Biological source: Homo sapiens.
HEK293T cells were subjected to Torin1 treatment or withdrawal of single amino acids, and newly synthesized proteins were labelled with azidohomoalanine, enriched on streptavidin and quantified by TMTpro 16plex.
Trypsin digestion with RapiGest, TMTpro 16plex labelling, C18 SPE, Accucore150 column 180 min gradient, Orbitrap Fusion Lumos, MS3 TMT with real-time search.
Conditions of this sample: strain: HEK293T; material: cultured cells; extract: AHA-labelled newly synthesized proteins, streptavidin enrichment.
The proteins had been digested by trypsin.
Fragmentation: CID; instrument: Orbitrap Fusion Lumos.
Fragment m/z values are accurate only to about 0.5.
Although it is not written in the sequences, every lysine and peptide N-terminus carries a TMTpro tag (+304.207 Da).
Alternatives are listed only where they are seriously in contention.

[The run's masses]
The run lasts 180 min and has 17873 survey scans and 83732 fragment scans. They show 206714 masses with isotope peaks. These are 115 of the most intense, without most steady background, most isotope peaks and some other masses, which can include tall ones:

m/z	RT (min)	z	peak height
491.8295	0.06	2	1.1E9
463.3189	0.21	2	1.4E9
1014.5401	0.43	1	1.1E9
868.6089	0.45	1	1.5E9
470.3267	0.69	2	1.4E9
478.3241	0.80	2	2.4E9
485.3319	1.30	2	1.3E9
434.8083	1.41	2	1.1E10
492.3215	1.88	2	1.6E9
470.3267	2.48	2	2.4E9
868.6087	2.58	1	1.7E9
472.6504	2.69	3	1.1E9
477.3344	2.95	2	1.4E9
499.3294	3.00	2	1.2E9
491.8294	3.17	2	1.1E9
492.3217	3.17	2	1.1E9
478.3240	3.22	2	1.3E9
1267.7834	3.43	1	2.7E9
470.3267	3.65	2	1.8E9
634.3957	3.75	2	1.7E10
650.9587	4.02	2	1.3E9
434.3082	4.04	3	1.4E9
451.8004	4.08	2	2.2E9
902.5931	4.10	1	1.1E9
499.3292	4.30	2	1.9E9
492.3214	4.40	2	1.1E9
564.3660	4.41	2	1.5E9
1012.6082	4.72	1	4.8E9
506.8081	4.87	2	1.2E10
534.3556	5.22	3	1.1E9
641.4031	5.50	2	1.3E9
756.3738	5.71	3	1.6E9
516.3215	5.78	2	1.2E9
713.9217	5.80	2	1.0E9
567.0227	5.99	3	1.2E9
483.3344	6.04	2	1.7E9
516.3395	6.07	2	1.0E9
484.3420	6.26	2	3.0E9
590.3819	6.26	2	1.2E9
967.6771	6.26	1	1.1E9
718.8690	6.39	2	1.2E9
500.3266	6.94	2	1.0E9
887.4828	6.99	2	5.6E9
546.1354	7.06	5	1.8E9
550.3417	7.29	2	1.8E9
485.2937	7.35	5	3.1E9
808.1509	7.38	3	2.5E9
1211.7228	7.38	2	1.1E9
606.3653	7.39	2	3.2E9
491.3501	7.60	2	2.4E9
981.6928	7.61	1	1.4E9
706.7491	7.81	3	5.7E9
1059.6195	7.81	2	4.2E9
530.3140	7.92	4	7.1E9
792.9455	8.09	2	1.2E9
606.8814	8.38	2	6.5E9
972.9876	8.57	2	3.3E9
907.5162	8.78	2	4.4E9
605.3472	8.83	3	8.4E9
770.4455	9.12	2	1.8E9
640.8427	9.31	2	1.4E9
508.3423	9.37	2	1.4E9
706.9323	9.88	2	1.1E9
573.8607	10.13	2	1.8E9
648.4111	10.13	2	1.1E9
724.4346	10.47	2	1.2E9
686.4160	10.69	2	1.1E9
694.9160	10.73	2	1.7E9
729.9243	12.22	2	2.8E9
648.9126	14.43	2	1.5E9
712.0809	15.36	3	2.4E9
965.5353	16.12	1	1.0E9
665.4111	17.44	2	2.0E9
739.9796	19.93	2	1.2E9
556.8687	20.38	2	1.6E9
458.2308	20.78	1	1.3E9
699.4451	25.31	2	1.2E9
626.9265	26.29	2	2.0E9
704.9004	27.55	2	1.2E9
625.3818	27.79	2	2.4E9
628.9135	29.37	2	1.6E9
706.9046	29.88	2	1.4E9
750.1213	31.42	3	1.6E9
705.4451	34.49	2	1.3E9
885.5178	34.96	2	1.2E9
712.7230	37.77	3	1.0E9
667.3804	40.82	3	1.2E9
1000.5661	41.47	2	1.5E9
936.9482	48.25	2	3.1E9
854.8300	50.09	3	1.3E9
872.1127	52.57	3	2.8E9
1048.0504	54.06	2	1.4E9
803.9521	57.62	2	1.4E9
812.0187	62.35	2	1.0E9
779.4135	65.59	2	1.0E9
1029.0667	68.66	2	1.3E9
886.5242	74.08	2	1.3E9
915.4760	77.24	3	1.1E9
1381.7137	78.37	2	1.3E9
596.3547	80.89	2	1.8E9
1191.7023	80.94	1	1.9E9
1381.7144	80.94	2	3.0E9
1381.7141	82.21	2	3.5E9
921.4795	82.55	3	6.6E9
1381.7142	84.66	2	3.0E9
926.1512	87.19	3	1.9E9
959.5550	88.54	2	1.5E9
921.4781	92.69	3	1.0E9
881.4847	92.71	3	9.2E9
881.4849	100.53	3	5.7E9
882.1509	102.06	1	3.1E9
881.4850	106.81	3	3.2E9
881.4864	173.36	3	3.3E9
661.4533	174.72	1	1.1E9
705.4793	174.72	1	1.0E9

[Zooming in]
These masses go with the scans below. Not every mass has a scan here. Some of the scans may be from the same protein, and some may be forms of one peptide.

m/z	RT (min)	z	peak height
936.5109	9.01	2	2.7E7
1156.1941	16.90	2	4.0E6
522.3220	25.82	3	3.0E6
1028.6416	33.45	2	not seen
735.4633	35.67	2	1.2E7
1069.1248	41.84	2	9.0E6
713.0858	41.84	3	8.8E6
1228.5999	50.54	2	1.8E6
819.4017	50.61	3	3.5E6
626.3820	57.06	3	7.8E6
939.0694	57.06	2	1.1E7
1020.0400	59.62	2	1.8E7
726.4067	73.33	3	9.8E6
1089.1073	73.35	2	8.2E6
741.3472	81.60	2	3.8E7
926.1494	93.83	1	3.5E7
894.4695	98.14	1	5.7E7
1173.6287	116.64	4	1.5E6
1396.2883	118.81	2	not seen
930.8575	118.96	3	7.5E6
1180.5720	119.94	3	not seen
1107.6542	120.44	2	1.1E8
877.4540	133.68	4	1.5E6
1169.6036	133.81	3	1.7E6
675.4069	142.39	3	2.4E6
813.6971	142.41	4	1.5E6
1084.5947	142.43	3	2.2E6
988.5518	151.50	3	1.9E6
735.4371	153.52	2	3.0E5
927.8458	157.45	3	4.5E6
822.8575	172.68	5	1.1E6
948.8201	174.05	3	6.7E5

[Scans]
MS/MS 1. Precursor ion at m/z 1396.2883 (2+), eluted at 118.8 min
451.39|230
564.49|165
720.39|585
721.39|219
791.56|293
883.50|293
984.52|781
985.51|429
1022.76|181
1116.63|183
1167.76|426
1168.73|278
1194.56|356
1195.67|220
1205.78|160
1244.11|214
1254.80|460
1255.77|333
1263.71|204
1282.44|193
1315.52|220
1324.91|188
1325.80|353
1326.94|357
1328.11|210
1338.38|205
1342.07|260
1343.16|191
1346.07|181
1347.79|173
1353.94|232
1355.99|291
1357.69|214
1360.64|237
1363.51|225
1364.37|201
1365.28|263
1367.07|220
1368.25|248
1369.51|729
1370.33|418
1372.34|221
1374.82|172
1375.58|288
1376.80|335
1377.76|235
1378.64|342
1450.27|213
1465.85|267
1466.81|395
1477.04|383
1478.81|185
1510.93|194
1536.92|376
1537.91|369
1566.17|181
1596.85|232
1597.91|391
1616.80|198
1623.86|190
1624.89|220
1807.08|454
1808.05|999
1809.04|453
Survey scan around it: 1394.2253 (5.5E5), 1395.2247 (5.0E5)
Best hit: NVSDYTPLSLAASGGYVNIIK selected as M+1 (almost certain, 98%)
Interpreted peaks: 451.39 -> y1, 564.49 -> y2, 720.39 -> b4, 721.39 -> b4 isotope, 791.56 -> y4, 883.50 -> b5, 984.52 -> b6, 985.51 -> b6 isotope, 1167.76 -> y8, 1168.73 -> y8 isotope, 1194.56 -> b8, 1195.67 -> b8 isotope, 1254.80 -> y9, 1255.77 -> y9 isotope, 1263.71 -> b9-H2O, 1325.80 -> y10, 1326.94 -> y10 isotope, 1376.80 -> b10-H2O, 1465.85 -> b11, 1536.92 -> b12, 1537.91 -> b12 isotope, 1596.85 -> y13, 1623.86 -> b13, 1624.89 -> b13 isotope, 1807.08 -> y15

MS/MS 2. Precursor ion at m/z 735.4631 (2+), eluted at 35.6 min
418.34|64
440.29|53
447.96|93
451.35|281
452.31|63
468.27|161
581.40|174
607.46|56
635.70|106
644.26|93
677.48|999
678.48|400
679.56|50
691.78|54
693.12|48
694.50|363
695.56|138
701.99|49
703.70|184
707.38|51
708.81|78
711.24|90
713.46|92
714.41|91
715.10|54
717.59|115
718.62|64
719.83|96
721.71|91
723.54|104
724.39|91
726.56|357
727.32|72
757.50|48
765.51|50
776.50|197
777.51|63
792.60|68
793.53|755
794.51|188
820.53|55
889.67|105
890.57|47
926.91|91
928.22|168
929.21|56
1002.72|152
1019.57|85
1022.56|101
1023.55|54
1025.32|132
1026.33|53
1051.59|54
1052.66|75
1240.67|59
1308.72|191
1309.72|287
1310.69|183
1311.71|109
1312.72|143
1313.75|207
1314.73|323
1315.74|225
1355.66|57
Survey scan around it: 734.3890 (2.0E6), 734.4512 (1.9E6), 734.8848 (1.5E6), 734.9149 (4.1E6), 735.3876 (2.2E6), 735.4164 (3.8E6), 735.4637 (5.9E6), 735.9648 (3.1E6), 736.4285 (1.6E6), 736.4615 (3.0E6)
Best hit: YLLVPEK (almost certain, 99%)
Interpreted peaks: 440.29 -> a1, 451.35 -> y1, 452.31 -> y1 isotope, 468.27 -> b1, 581.40 -> b2, 677.48 -> y3, 678.48 -> y3 isotope, 694.50 -> b3, 695.56 -> b3 isotope, 726.56 -> prec-H2O^2+, 765.51 -> a4, 776.50 -> y4, 777.51 -> y4 isotope, 793.53 -> b4, 794.51 -> b4 isotope, 889.67 -> y5, 890.57 -> b5, 1002.72 -> y6, 1019.57 -> b6

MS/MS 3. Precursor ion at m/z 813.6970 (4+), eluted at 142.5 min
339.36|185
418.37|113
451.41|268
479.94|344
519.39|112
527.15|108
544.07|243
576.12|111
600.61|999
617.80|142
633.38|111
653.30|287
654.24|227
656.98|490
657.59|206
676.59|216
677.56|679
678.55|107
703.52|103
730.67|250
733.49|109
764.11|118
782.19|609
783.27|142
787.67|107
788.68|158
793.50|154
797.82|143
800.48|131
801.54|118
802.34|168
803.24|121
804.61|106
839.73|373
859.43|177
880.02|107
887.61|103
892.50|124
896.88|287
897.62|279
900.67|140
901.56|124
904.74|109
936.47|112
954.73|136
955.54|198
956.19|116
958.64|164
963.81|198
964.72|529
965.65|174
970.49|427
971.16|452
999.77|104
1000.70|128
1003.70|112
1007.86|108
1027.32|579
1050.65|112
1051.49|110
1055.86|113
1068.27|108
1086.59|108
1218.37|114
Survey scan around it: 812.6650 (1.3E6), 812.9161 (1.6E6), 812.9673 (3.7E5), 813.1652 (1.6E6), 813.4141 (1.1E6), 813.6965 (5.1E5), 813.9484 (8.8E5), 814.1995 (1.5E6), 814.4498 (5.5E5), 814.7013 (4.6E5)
Best hit: ITPENVQIIFDDPLPISYSQPEK (almost certain, 99%)
Interpreted peaks: 339.36 -> y3^2+, 418.37 -> b1, 451.41 -> y1, 479.94 -> b6^2+, 519.39 -> b2, 600.61 -> b8^2+, 656.98 -> b9^2+, 677.56 -> y3, 678.55 -> y3 isotope, 782.19 -> y11^2+, 839.73 -> y12^2+, 859.43 -> b5, 892.50 -> y5, 958.64 -> b6, 970.49 -> y14^2+, 1027.32 -> y15^2+, 1055.86 -> b16^2+ or y6, 1086.59 -> b7

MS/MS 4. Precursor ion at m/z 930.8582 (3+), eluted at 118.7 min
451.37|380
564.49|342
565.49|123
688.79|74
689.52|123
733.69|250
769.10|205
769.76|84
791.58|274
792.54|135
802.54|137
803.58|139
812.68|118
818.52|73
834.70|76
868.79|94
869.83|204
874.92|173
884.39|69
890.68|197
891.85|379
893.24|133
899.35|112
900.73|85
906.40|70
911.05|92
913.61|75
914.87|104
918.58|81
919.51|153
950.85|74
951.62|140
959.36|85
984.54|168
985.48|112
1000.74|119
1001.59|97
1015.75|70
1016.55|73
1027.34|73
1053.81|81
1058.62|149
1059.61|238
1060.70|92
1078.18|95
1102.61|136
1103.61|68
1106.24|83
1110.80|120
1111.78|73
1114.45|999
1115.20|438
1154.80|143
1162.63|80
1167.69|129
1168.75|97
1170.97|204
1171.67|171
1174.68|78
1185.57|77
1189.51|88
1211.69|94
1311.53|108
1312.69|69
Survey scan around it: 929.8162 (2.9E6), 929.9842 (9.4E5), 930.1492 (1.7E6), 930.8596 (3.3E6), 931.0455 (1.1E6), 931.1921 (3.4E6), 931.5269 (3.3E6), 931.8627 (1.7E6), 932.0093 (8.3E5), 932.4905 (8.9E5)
Best hit: NVSDYTPLSLAASGGYVNIIK (highly likely, 90%)
Interpreted peaks: 451.37 -> y1, 564.49 -> y2, 565.49 -> y2 isotope, 733.69 -> b11^2+, 769.10 -> b12^2+, 791.58 -> y4, 792.54 -> y4 isotope, 803.58 -> b13-H2O^2+, 812.68 -> b13^2+, 869.83 -> b15^2+, 890.68 -> y5, 984.54 -> b6, 985.48 -> b6 isotope, 1000.74 -> b17^2+, 1027.34 -> y17-H2O^2+, 1053.81 -> y6, 1110.80 -> y7, 1111.78 -> y7 isotope, 1114.45 -> b19^2+, 1167.69 -> y8, 1168.75 -> y8 isotope, 1170.97 -> b20^2+

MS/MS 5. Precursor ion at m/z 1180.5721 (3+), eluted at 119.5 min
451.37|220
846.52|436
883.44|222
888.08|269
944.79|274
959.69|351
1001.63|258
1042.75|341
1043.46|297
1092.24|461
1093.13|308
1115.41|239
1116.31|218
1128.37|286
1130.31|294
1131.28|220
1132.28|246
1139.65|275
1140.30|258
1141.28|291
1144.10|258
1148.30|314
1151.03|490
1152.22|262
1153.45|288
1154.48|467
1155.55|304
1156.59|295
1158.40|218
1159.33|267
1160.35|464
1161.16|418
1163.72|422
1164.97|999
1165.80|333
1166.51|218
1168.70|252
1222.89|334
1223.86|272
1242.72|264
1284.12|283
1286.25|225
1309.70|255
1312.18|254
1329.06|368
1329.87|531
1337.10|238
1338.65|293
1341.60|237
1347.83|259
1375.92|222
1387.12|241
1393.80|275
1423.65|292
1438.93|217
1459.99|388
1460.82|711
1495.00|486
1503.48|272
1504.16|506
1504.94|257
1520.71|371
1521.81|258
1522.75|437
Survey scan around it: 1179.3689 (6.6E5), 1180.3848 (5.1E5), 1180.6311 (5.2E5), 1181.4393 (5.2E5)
Best hit: HSLEEEDEN[+0.9840]EEEILTVQDLVDFSPVYR (less likely, 30%); else HSLEEEDENEEEILTVQDLVDFSPVYR selected as M+1 (less likely, 15%)
The extra dalton could be deamidation or an isotope peak.
Interpreted peaks, taking the likeliest candidate: 883.44 -> y7, 944.79 -> b13^2+, 1001.63 -> b14^2+, 1222.89 -> b18^2+, 1329.06 -> b20^2+, 1338.65 -> y11, 1387.12 -> b21^2+, 1459.99 -> b22^2+, 1504.16 -> b23^2+

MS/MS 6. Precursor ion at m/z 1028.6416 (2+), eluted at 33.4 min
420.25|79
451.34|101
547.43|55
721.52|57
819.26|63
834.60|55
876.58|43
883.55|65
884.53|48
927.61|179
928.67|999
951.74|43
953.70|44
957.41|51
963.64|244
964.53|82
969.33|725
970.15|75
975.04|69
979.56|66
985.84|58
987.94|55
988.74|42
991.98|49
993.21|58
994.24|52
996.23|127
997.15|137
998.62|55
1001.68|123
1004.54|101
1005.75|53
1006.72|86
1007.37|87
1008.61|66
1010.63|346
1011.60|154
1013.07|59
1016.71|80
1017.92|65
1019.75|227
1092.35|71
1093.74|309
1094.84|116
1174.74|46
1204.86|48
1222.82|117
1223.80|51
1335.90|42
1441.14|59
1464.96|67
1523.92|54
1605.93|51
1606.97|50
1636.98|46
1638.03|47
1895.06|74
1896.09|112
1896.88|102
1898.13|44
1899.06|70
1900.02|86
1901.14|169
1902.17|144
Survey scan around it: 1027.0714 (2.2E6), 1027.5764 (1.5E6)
Best hit: DLSTIEPLKK (about even, 50%); else DISTLEPLKK (about even, 50%)
Leucine and isoleucine cannot be told apart here.
Interpreted peaks, taking the likeliest candidate: 420.25 -> b1, 451.34 -> y1, 721.52 -> b4, 819.26 -> y9^2+, 834.60 -> b5, 883.55 -> y2, 963.64 -> b6, 964.53 -> b6 isotope, 1019.75 -> prec-H2O^2+, 1093.74 -> y4, 1094.84 -> y4 isotope, 1204.86 -> y5-H2O, 1222.82 -> y5, 1223.80 -> y5 isotope, 1335.90 -> y6, 1523.92 -> y8, 1605.93 -> b9, 1606.97 -> b9 isotope, 1636.98 -> y9, 1638.03 -> y9 isotope

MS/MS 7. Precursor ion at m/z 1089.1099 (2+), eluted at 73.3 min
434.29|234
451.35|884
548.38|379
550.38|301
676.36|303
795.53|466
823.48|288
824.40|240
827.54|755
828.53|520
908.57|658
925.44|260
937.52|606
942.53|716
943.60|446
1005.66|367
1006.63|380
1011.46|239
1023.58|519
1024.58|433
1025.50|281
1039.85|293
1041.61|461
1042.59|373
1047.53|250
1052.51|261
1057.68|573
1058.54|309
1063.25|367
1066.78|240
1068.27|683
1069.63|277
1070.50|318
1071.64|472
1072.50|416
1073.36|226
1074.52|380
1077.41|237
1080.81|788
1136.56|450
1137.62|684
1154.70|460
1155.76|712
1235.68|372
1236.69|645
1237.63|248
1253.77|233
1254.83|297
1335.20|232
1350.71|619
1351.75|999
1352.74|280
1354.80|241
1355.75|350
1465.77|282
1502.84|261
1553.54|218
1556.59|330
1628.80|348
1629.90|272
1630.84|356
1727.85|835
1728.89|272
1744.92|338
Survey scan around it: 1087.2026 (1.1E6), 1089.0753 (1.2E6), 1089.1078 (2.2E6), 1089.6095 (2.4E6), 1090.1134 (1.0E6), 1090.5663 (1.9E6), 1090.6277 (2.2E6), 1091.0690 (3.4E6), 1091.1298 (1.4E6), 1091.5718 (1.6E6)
Best hit: ENGAFTVLVDNYVK (almost certain, 99%)
Interpreted peaks: 434.29 -> b1, 451.35 -> y1, 548.38 -> b2, 550.38 -> y2, 676.36 -> b4, 823.48 -> b5, 827.54 -> y4, 828.53 -> y4 isotope, 925.44 -> y5-NH3, 942.53 -> y5, 943.60 -> y5 isotope, 1023.58 -> b7, 1041.61 -> y6, 1042.59 -> y6 isotope, 1136.56 -> b8, 1154.70 -> y7, 1235.68 -> b9, 1253.77 -> y8, 1350.71 -> b10, 1354.80 -> y9, 1629.90 -> y12

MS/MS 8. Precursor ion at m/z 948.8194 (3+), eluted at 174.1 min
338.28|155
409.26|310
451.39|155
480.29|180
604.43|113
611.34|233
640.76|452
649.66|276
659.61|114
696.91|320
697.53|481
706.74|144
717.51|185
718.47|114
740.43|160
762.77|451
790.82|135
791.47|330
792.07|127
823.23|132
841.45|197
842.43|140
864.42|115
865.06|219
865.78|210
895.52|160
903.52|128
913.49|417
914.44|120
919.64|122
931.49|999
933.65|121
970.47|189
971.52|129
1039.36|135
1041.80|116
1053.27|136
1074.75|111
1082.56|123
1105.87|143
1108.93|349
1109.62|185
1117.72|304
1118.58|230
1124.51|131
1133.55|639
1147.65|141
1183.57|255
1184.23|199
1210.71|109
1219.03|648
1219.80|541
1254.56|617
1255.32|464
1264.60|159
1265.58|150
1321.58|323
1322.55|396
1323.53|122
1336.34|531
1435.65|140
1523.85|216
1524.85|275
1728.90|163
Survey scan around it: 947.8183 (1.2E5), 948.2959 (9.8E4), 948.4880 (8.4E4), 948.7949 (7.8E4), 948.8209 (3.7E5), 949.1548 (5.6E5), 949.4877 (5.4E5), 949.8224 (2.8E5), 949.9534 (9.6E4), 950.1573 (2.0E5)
Best hit: WILSFMQSLIGFFETEMAAYR (almost certain, 99%)
Interpreted peaks: 338.28 -> y2, 409.26 -> y3, 480.29 -> y4, 604.43 -> b2, 611.34 -> y5, 717.51 -> b3, 740.43 -> y6, 762.77 -> b10^2+, 841.45 -> y7, 864.42 -> b12^2+, 933.65 -> b5-H2O, 970.47 -> y8, 971.52 -> y8 isotope, 1053.27 -> b15^2+, 1082.56 -> b6, 1108.93 -> b16-H2O^2+, 1117.72 -> b16^2+, 1183.57 -> b17^2+, 1210.71 -> b7, 1219.03 -> b18^2+, 1254.56 -> b19^2+, 1264.60 -> y10, 1265.58 -> y10 isotope, 1321.58 -> y11, 1523.85 -> b10

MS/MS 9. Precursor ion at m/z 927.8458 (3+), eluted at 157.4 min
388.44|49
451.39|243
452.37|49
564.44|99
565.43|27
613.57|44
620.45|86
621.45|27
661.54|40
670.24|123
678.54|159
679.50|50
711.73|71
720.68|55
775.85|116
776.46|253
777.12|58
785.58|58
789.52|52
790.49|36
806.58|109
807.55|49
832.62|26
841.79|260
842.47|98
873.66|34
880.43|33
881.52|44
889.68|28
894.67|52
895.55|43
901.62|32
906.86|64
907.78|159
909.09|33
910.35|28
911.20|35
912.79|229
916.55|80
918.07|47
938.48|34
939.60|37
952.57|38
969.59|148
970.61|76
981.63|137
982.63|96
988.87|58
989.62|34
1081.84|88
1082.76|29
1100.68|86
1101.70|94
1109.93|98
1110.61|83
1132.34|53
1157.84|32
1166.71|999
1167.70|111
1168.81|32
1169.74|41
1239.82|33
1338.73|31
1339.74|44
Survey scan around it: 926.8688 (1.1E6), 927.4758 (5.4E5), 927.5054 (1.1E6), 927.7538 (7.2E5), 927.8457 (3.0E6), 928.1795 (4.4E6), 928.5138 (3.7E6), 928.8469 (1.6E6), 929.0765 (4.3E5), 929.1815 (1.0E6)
Best hit: LMAPYTPFLTELMYQNLK (almost certain, 99%)
Interpreted peaks: 451.39 -> y1, 452.37 -> y1 isotope, 564.44 -> y2, 565.43 -> y2 isotope, 620.45 -> b3, 621.45 -> b3 isotope, 670.24 -> b9^2+, 678.54 -> y3, 679.50 -> y3 isotope, 789.52 -> y4-NH3, 806.58 -> y4, 807.55 -> y4 isotope, 841.79 -> b12^2+, 952.57 -> y5-NH3, 969.59 -> y5, 970.61 -> y5 isotope, 981.63 -> b6, 982.63 -> b6 isotope, 1081.84 -> y15^2+, 1100.68 -> y6, 1109.93 -> b16^2+, 1338.73 -> b9

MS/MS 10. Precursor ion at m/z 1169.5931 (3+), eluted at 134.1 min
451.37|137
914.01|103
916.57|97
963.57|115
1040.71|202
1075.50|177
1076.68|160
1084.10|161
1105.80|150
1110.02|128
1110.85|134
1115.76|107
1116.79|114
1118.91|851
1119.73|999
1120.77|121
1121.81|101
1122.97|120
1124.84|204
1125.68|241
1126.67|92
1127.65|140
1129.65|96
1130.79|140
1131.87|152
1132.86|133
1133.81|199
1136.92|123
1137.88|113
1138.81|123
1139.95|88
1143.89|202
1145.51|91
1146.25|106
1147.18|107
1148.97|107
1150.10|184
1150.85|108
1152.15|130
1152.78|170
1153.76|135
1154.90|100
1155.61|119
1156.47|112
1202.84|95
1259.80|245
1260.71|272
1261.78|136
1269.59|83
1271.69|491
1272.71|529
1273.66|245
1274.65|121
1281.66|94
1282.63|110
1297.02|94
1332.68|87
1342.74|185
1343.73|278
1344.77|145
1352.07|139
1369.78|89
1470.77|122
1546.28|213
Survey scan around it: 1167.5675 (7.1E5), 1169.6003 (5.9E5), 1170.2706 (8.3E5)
Best hit: ELQGLATNQPFFWEAQAPVSTVEQLDQR (highly likely, 90%)
Interpreted peaks: 916.57 -> b6, 1075.50 -> y9, 1118.91 -> b17^2+, 1124.84 -> y19^2+, 1259.80 -> b9, 1271.69 -> y11, 1342.74 -> y12, 1470.77 -> y13

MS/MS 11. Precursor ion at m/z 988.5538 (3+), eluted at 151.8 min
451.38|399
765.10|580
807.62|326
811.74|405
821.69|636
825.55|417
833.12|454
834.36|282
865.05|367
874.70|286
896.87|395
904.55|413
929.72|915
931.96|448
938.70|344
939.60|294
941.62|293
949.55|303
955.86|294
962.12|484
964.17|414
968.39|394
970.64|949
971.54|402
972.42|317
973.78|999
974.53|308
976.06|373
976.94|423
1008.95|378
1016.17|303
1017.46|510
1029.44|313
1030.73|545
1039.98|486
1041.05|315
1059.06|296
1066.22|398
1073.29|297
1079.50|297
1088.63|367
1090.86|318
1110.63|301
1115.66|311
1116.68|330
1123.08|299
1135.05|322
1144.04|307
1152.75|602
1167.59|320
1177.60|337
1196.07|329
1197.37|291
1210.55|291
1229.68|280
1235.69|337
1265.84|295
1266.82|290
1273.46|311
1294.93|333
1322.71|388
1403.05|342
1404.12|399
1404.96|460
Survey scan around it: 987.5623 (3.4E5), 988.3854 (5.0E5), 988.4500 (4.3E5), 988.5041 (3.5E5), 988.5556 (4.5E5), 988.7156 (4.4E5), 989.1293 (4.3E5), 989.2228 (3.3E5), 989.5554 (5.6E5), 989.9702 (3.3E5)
Best hit: LSKPFEAFLSFALANTQDTVR (almost certain, 99%)
Interpreted peaks: 765.10 -> b8^2+, 821.69 -> b9^2+, 865.05 -> b10^2+, 904.55 -> y8, 938.70 -> b11^2+, 1017.46 -> y9, 1030.73 -> b13^2+, 1066.22 -> b14^2+, 1088.63 -> y10, 1123.08 -> b15^2+, 1235.69 -> y11, 1322.71 -> y12

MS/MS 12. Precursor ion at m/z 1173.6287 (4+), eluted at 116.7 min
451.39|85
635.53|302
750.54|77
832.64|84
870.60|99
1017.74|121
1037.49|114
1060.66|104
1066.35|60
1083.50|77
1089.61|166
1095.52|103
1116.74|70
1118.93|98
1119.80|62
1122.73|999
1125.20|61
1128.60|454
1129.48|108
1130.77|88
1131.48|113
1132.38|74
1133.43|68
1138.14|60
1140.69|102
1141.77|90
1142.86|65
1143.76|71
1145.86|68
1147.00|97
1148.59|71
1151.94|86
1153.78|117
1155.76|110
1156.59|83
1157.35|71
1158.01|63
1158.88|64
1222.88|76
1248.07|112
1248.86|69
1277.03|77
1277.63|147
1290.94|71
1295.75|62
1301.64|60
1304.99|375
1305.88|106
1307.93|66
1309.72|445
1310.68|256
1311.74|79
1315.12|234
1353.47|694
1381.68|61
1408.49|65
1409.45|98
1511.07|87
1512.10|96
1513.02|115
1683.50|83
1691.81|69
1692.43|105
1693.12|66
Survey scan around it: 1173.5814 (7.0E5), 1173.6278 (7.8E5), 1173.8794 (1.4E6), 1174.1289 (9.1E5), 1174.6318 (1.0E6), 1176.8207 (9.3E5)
Best hit: LGNAPAEVDEEGKDINPHIPQYISSVPWYIDPSK (highly likely, 90%)
Interpreted peaks: 451.39 -> y1, 635.53 -> y3, 750.54 -> y4, 832.64 -> b18^3+, 1017.74 -> b14^2+, 1037.49 -> b23^3+, 1095.52 -> b25^3+, 1128.60 -> b26^3+, 1131.48 -> y24^3+ or b16^2+, 1248.07 -> b18^2+, 1295.75 -> b19-H2O^2+, 1304.99 -> b19^2+, 1309.72 -> y8, 1310.68 -> y8 isotope, 1353.47 -> b20^2+, 1691.81 -> b26^2+

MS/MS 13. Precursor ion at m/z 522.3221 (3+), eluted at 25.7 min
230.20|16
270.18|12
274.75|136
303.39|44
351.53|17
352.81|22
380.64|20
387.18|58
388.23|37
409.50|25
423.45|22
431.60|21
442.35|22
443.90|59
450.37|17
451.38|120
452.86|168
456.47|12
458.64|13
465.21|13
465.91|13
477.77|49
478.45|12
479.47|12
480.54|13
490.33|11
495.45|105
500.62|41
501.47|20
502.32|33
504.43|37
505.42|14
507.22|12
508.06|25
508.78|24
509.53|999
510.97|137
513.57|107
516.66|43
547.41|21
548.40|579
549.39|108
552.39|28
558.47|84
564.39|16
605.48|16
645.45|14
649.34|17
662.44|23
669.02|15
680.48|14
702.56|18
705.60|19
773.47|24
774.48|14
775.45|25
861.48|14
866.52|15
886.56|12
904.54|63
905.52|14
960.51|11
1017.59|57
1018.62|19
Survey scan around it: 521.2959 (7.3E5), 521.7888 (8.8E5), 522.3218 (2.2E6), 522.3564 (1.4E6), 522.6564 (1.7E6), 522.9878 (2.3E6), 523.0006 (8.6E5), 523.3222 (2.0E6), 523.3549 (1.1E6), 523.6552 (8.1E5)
Best hit: EIDELIPK (more likely than not, 80%); else ELEDLIPK (less likely, 10%)
More than one sequence is compatible with the scan.
Interpreted peaks, taking the likeliest candidate: 274.75 -> y2^2+, 451.38 -> y1, 509.53 -> b6^2+, 547.41 -> b2, 548.40 -> y2, 549.39 -> y2 isotope, 662.44 -> b3, 773.47 -> b4-H2O, 904.54 -> b5, 905.52 -> b5 isotope, 1017.59 -> b6

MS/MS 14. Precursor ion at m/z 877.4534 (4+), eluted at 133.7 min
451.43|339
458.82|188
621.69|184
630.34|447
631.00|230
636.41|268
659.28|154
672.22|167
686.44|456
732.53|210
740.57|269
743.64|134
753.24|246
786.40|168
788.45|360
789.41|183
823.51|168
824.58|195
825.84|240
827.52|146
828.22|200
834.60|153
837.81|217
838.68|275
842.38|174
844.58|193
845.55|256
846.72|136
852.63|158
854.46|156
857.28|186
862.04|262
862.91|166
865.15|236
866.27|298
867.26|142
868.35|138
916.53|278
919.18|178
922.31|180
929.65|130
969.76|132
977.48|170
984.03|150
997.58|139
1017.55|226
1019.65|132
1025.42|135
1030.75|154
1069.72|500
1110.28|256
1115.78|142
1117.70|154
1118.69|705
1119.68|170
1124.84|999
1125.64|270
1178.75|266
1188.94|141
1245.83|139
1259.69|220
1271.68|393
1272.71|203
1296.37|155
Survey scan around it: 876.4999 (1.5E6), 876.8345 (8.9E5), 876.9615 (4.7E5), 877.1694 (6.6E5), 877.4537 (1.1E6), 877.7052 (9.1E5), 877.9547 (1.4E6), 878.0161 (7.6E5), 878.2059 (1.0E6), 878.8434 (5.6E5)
The same neutral mass as scan 10, at another charge and at about the same time. The peaks in common include that scan's b6, b9, b17^2+, y11 and y19^2+.
Best hit: ELQGLATNQPFFWEAQAPVSTVEQLDQR (highly likely, 90%)
Interpreted peaks: 630.34 -> b9^2+, 636.41 -> y11^2+, 659.28 -> y5, 732.53 -> b4, 788.45 -> y6, 789.41 -> y6 isotope, 845.55 -> b5, 846.72 -> b5 isotope, 916.53 -> b6, 1017.55 -> b7, 1118.69 -> b17^2+, 1124.84 -> y19^2+, 1188.94 -> y20^2+, 1245.83 -> y21^2+, 1259.69 -> b9, 1271.68 -> y11, 1272.71 -> y11 isotope, 1296.37 -> y22^2+

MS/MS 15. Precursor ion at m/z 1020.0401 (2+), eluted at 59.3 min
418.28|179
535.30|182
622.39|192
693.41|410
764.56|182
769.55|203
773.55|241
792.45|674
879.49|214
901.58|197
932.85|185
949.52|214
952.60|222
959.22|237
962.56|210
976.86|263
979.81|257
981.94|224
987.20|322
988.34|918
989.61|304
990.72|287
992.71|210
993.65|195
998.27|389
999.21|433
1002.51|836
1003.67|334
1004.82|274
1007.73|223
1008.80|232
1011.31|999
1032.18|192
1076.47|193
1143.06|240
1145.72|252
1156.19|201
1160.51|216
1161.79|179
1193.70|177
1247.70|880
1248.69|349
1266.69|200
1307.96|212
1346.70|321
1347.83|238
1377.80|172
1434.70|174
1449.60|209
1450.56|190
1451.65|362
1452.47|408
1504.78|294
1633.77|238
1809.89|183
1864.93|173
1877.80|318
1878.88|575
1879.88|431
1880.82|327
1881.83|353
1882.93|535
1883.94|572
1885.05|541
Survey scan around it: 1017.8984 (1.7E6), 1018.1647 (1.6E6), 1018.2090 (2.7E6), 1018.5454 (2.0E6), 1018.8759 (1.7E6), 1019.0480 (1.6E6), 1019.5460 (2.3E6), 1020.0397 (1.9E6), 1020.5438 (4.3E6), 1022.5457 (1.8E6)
Best hit: TESAVSQMQSVIELGR (almost certain, 99%)
Interpreted peaks: 535.30 -> b2, 622.39 -> b3, 693.41 -> b4, 773.55 -> y7, 792.45 -> b5, 879.49 -> b6, 901.58 -> y8, 989.61 -> b7-H2O, 1007.73 -> b7, 1011.31 -> prec-H2O^2+, 1160.51 -> y10, 1247.70 -> y11, 1248.69 -> y11 isotope, 1266.69 -> b9, 1346.70 -> y12, 1347.83 -> y12 isotope, 1434.70 -> b11-H2O, 1504.78 -> y14, 1633.77 -> y15, 1864.93 -> b15

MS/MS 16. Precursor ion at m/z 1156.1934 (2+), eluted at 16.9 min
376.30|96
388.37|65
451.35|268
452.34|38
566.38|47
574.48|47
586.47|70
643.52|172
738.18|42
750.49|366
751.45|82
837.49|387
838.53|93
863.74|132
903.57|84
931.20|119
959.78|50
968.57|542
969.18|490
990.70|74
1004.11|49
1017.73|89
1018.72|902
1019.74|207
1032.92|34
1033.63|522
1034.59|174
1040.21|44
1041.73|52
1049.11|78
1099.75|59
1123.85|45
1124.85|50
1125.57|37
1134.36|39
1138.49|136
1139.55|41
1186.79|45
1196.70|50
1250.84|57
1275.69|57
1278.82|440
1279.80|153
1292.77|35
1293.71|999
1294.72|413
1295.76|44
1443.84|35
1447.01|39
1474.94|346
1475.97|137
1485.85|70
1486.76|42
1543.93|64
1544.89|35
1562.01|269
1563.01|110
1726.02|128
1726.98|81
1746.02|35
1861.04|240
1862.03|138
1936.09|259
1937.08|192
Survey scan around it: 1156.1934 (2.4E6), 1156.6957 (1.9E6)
Best hit: APLKPYPVSPSDK (almost certain, 99%)
Interpreted peaks: 376.30 -> b1, 451.35 -> y1, 452.34 -> y1 isotope, 566.38 -> y2, 586.47 -> b3, 738.18 -> b8^2+, 750.49 -> y4, 751.45 -> y4 isotope, 837.49 -> y5, 838.53 -> y5 isotope, 863.74 -> y10^2+, 931.20 -> b12^2+, 959.78 -> y12-H2O^2+, 968.57 -> y12^2+, 990.70 -> a4, 1018.72 -> b4, 1019.74 -> b4 isotope, 1033.63 -> y7, 1034.59 -> y7 isotope, 1196.70 -> y8, 1250.84 -> a6, 1275.69 -> y9-H2O, 1278.82 -> b6, 1279.80 -> b6 isotope, 1293.71 -> y9, 1294.72 -> y9 isotope, 1447.01 -> a8, 1474.94 -> b8, 1475.97 -> b8 isotope, 1543.93 -> b9-H2O, 1562.01 -> b9, 1563.01 -> b9 isotope, 1726.02 -> y10, 1726.98 -> y10 isotope, 1746.02 -> b11, 1861.04 -> b12, 1862.03 -> b12 isotope, 1936.09 -> y12, 1937.08 -> y12 isotope

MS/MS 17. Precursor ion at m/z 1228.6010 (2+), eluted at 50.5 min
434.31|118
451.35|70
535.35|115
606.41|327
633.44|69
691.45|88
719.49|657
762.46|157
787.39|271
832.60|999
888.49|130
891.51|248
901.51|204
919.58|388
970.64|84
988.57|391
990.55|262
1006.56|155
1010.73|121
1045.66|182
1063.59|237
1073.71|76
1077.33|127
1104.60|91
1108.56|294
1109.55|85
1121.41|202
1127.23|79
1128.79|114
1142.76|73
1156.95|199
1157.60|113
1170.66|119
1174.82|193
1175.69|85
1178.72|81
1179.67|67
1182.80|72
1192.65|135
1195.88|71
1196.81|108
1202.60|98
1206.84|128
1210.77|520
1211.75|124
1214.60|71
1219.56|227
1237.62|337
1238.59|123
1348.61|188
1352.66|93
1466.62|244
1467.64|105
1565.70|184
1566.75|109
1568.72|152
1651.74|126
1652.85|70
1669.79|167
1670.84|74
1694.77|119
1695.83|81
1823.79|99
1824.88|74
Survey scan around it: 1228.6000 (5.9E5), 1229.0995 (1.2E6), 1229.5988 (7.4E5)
Best hit: GASLEEVNDEGYTPLMEAAR (highly likely, 90%)
Interpreted peaks: 633.44 -> b4, 762.46 -> b5, 787.39 -> y7, 888.49 -> y8, 891.51 -> b6, 990.55 -> b7, 1104.60 -> b8, 1108.56 -> y10, 1109.55 -> y10 isotope, 1202.60 -> b9-NH3, 1237.62 -> y11, 1238.59 -> y11 isotope, 1348.61 -> b10, 1352.66 -> y12, 1466.62 -> y13, 1467.64 -> y13 isotope, 1565.70 -> y14, 1566.75 -> y14 isotope, 1568.72 -> b12, 1651.74 -> b13-H2O, 1669.79 -> b13, 1670.84 -> b13 isotope, 1694.77 -> y15, 1695.83 -> y15 isotope, 1823.79 -> y16, 1824.88 -> y16 isotope

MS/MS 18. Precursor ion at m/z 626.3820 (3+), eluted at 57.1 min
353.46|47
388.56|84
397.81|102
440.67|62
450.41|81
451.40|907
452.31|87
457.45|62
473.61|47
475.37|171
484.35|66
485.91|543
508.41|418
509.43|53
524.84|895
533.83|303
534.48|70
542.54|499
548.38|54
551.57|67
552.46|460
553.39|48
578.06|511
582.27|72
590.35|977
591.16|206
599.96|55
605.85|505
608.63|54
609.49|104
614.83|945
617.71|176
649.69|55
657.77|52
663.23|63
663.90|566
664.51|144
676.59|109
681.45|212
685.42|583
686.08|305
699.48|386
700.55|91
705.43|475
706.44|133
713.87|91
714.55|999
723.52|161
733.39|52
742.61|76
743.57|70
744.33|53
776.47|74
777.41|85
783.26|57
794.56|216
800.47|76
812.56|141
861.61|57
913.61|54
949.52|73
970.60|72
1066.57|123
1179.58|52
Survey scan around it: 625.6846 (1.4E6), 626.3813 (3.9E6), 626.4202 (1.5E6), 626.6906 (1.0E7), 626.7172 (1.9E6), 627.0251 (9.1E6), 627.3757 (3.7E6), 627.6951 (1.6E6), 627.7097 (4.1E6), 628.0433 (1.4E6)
Best hit: APVIDIGIANTGK (almost certain, 99%)
Interpreted peaks: 397.81 -> y5^2+, 451.40 -> y1, 452.31 -> y1 isotope, 457.45 -> b6^2+, 485.91 -> b7^2+, 508.41 -> y2, 509.43 -> y2 isotope, 542.54 -> b8^2+, 578.06 -> b9^2+, 609.49 -> y3, 676.59 -> b11-H2O^2+, 685.42 -> b11^2+ or b4, 713.87 -> b12^2+, 723.52 -> y4, 742.61 -> y12-H2O^2+, 776.47 -> y5-H2O, 777.41 -> y5-NH3, 794.56 -> y5, 800.47 -> b5, 913.61 -> b6, 970.60 -> b7

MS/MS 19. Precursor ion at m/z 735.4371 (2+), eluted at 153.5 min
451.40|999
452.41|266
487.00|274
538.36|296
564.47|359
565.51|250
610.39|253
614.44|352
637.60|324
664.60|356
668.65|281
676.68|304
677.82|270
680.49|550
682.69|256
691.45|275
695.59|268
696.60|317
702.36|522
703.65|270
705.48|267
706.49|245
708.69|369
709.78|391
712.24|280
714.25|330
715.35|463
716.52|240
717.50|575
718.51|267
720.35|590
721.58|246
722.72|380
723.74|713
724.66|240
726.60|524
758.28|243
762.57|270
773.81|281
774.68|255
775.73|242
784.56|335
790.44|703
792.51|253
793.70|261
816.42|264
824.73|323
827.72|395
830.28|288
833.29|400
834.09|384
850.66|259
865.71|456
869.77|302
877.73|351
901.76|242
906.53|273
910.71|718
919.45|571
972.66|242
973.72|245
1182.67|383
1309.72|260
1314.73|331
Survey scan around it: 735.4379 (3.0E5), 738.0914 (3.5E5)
Best hit: LFDLLFEIR (highly likely, 90%)
Interpreted peaks: 564.47 -> y4, 680.49 -> b3, 726.60 -> prec-H2O^2+, 790.44 -> y6, 793.70 -> b4, 906.53 -> b5, 1182.67 -> b7

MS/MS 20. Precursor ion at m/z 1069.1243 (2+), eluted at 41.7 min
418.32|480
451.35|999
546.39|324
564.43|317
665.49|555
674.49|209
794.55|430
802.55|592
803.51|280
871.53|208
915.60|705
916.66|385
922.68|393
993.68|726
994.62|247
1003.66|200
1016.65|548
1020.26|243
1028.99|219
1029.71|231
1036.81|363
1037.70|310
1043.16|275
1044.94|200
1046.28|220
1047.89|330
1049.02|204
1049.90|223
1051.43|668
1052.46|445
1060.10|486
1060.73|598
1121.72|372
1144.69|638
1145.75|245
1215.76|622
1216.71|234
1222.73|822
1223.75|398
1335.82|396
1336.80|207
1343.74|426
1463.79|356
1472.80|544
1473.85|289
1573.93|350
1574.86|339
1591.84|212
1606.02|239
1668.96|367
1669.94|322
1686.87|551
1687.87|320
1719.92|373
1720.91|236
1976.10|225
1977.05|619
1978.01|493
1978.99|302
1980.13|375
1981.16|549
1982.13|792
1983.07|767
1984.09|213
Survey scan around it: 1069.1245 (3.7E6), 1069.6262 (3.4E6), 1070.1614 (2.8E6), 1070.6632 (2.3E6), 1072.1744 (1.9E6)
Best hit: LQQQLTQAQETLK (almost certain, 99%)
Interpreted peaks: 418.32 -> b1, 451.35 -> y1, 546.39 -> b2, 564.43 -> y2, 665.49 -> y3, 674.49 -> b3, 794.55 -> y4, 802.55 -> b4, 803.51 -> b4 isotope, 915.60 -> b5, 916.66 -> b5 isotope, 922.68 -> y5, 993.68 -> y6, 994.62 -> y6 isotope, 1016.65 -> b6, 1060.10 -> prec-H2O^2+, 1121.72 -> y7, 1144.69 -> b7, 1145.75 -> b7 isotope, 1215.76 -> b8, 1216.71 -> b8 isotope, 1222.73 -> y8, 1223.75 -> y8 isotope, 1335.82 -> y9, 1336.80 -> y9 isotope, 1343.74 -> b9, 1463.79 -> y10, 1472.80 -> b10, 1473.85 -> b10 isotope, 1573.93 -> b11, 1574.86 -> b11 isotope, 1591.84 -> y11, 1668.96 -> b12-H2O, 1669.94 -> b12-H2O isotope, 1686.87 -> b12, 1687.87 -> b12 isotope, 1719.92 -> y12, 1720.91 -> y12 isotope

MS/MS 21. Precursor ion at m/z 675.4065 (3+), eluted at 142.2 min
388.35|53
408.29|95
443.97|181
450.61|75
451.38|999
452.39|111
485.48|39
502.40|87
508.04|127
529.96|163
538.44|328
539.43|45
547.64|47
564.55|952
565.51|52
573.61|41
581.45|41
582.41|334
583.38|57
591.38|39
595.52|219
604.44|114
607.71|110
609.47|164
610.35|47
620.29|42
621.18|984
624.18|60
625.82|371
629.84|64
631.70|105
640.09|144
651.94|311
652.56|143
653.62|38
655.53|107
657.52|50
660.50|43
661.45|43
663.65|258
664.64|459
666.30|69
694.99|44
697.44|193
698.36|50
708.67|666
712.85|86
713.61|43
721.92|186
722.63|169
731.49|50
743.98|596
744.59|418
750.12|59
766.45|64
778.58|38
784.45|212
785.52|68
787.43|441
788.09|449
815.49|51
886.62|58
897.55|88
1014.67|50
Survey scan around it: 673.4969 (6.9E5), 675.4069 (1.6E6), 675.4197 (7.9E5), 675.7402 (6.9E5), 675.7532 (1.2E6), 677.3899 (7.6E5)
Best hit: VQVLAAQLLSDMK (almost certain, 99%)
Interpreted peaks: 408.29 -> b5^2+, 443.97 -> b6^2+, 451.38 -> y1, 452.39 -> y1 isotope, 508.04 -> b7^2+, 564.55 -> b8^2+, 582.41 -> y2, 583.38 -> y2 isotope, 621.18 -> b9^2+, 655.53 -> b10-H2O^2+, 664.64 -> b10^2+, 697.44 -> y3, 698.36 -> y3 isotope, 721.92 -> b11^2+, 744.59 -> b4, 766.45 -> y4-H2O, 784.45 -> y4, 785.52 -> y4 isotope, 787.43 -> b12^2+, 815.49 -> b5, 886.62 -> b6, 897.55 -> y5, 1014.67 -> b7

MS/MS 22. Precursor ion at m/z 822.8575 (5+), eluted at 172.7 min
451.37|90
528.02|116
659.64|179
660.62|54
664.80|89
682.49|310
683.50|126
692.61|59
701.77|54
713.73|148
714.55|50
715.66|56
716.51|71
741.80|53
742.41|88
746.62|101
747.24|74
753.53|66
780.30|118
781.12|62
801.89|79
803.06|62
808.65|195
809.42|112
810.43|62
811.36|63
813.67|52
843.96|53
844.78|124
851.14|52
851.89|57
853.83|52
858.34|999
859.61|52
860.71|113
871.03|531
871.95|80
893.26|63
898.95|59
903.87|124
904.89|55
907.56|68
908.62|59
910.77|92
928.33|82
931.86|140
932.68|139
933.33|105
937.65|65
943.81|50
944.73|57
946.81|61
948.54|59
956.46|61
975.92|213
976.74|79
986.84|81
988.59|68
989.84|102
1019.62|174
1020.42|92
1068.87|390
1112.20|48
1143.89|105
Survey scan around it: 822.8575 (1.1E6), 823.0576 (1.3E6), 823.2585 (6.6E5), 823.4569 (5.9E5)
Best hit: TLYPQFMESVWWVFKQLYDKGLVYR selected as M+1 (highly likely, 90%)
Interpreted peaks: 528.02 -> b6^2+, 659.64 -> y8^2+, 682.49 -> b3, 683.50 -> b3 isotope, 713.73 -> y12^3+, 746.62 -> y13^3+, 808.65 -> y14^3+, 903.87 -> y16^3+, 907.56 -> b5, 975.92 -> y18^3+, 986.84 -> b13^2+, 1019.62 -> y19^3+

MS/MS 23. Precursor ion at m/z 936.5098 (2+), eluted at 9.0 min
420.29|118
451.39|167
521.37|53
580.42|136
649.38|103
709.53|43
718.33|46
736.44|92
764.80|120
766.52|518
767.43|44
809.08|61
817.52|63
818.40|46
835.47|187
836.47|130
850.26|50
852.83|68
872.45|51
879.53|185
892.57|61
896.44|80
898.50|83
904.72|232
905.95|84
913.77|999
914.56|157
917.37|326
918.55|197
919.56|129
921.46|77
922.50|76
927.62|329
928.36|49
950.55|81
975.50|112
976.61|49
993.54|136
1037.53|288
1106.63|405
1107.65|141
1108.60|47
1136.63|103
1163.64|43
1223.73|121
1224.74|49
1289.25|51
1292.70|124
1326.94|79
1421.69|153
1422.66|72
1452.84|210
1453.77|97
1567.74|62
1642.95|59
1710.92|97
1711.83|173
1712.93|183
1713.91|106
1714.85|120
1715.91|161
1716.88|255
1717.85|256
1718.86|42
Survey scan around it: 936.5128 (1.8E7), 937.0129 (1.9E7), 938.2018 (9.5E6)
Best hit: DTQSVSAIGEEK (almost certain, 99%)
Interpreted peaks: 420.29 -> b1, 451.39 -> y1, 521.37 -> b2, 580.42 -> y2, 649.38 -> b3, 709.53 -> y3, 718.33 -> b4-H2O, 736.44 -> b4, 766.52 -> y4, 767.43 -> y4 isotope, 817.52 -> b5-H2O, 835.47 -> b5, 836.47 -> b5 isotope, 879.53 -> y5, 922.50 -> b6, 927.62 -> prec-H2O^2+, 950.55 -> y6, 975.50 -> b7-H2O, 993.54 -> b7, 1037.53 -> y7, 1106.63 -> b8, 1107.65 -> b8 isotope, 1136.63 -> y8, 1163.64 -> b9, 1223.73 -> y9, 1224.74 -> y9 isotope, 1292.70 -> b10, 1421.69 -> b11, 1422.66 -> b11 isotope, 1452.84 -> y11, 1453.77 -> y11 isotope

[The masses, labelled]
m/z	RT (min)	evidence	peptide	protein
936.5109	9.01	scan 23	DTQSVSAIGEEK	RBM28
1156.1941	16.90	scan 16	APLKPYPVSPSDK	IARS1
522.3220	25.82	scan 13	EIDELIPK (uncertain)	ANKRD17, if the peptide is right
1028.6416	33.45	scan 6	DLSTIEPLKK (I or L uncertain)	ANP32B (or a close relative)
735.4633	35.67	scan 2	YLLVPEK	DDX49
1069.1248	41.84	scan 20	LQQQLTQAQETLK	TBL2
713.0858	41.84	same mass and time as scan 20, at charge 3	LQQQLTQAQETLK	TBL2
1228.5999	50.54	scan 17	GASLEEVNDEGYTPLMEAAR	ANKRD17
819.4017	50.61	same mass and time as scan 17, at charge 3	GASLEEVNDEGYTPLMEAAR	ANKRD17
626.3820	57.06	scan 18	APVIDIGIANTGK	TBL2
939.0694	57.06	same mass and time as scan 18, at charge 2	APVIDIGIANTGK	TBL2
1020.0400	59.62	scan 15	TESAVSQMQSVIELGR	IARS1
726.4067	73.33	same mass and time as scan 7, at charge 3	ENGAFTVLVDNYVK	IARS1
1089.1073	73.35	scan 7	ENGAFTVLVDNYVK	IARS1
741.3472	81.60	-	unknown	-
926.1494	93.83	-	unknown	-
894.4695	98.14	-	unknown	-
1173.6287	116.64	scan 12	LGNAPAEVDEEGKDINPHIPQYISSVPWYIDPSK	SLU7
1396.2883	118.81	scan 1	NVSDYTPLSLAASGGYVNIIK selected as M+1	ANKRD17 (or a close relative)
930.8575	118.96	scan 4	NVSDYTPLSLAASGGYVNIIK	ANKRD17 (or a close relative)
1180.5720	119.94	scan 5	HSLEEEDEN[+0.9840]EEEILTVQDLVDFSPVYR (only a guess)	EXOC6, if the peptide is right
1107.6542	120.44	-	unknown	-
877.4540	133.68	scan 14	ELQGLATNQPFFWEAQAPVSTVEQLDQR	DDX49
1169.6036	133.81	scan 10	ELQGLATNQPFFWEAQAPVSTVEQLDQR	DDX49
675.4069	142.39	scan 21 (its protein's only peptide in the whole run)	VQVLAAQLLSDMK	MEAK7 (rests on one peptide)
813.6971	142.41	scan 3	ITPENVQIIFDDPLPISYSQPEK	ANKRD17
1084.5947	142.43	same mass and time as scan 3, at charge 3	ITPENVQIIFDDPLPISYSQPEK	ANKRD17
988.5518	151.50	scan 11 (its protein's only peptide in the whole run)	LSKPFEAFLSFALANTQDTVR	DNAJC16 (rests on one peptide)
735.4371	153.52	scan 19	LFDLLFEIR	EXOC6
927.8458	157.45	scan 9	LMAPYTPFLTELMYQNLK	IARS1
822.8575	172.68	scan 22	TLYPQFMESVWWVFKQLYDKGLVYR selected as M+1	IARS1
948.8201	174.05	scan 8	WILSFMQSLIGFFETEMAAYR	IARS1

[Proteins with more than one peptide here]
- Scans 1, 3, 4 and 17: 3 peptides of Ankyrin repeat domain-containing protein 17 (ANKRD17, O75179). These scans cover residues 490-509, 1180-1200 and 1576-1598 of its 2603 residues. 1 of the peptides could also come from a close relative. Scan 13 may belong here too.
- Scans 2, 10 and 14: 2 peptides of Probable ATP-dependent RNA helicase DDX49 (DDX49, Q9Y6V7). These scans cover residues 195-229 of its 483 residues.
- Scans 7, 8, 9, 15, 16 and 22: 6 peptides of Isoleucine--tRNA ligase, cytoplasmic (IARS1, P41252). These scans cover residues 150-174, 301-314, 695-715, 768-785, 818-833 and 1039-1051 of its 1262 residues.
- Scans 18 and 20: 2 peptides of Transducin beta-like protein 2 (TBL2, Q9Y4P3). These scans cover residues 189-201 and 428-440 of its 447 residues.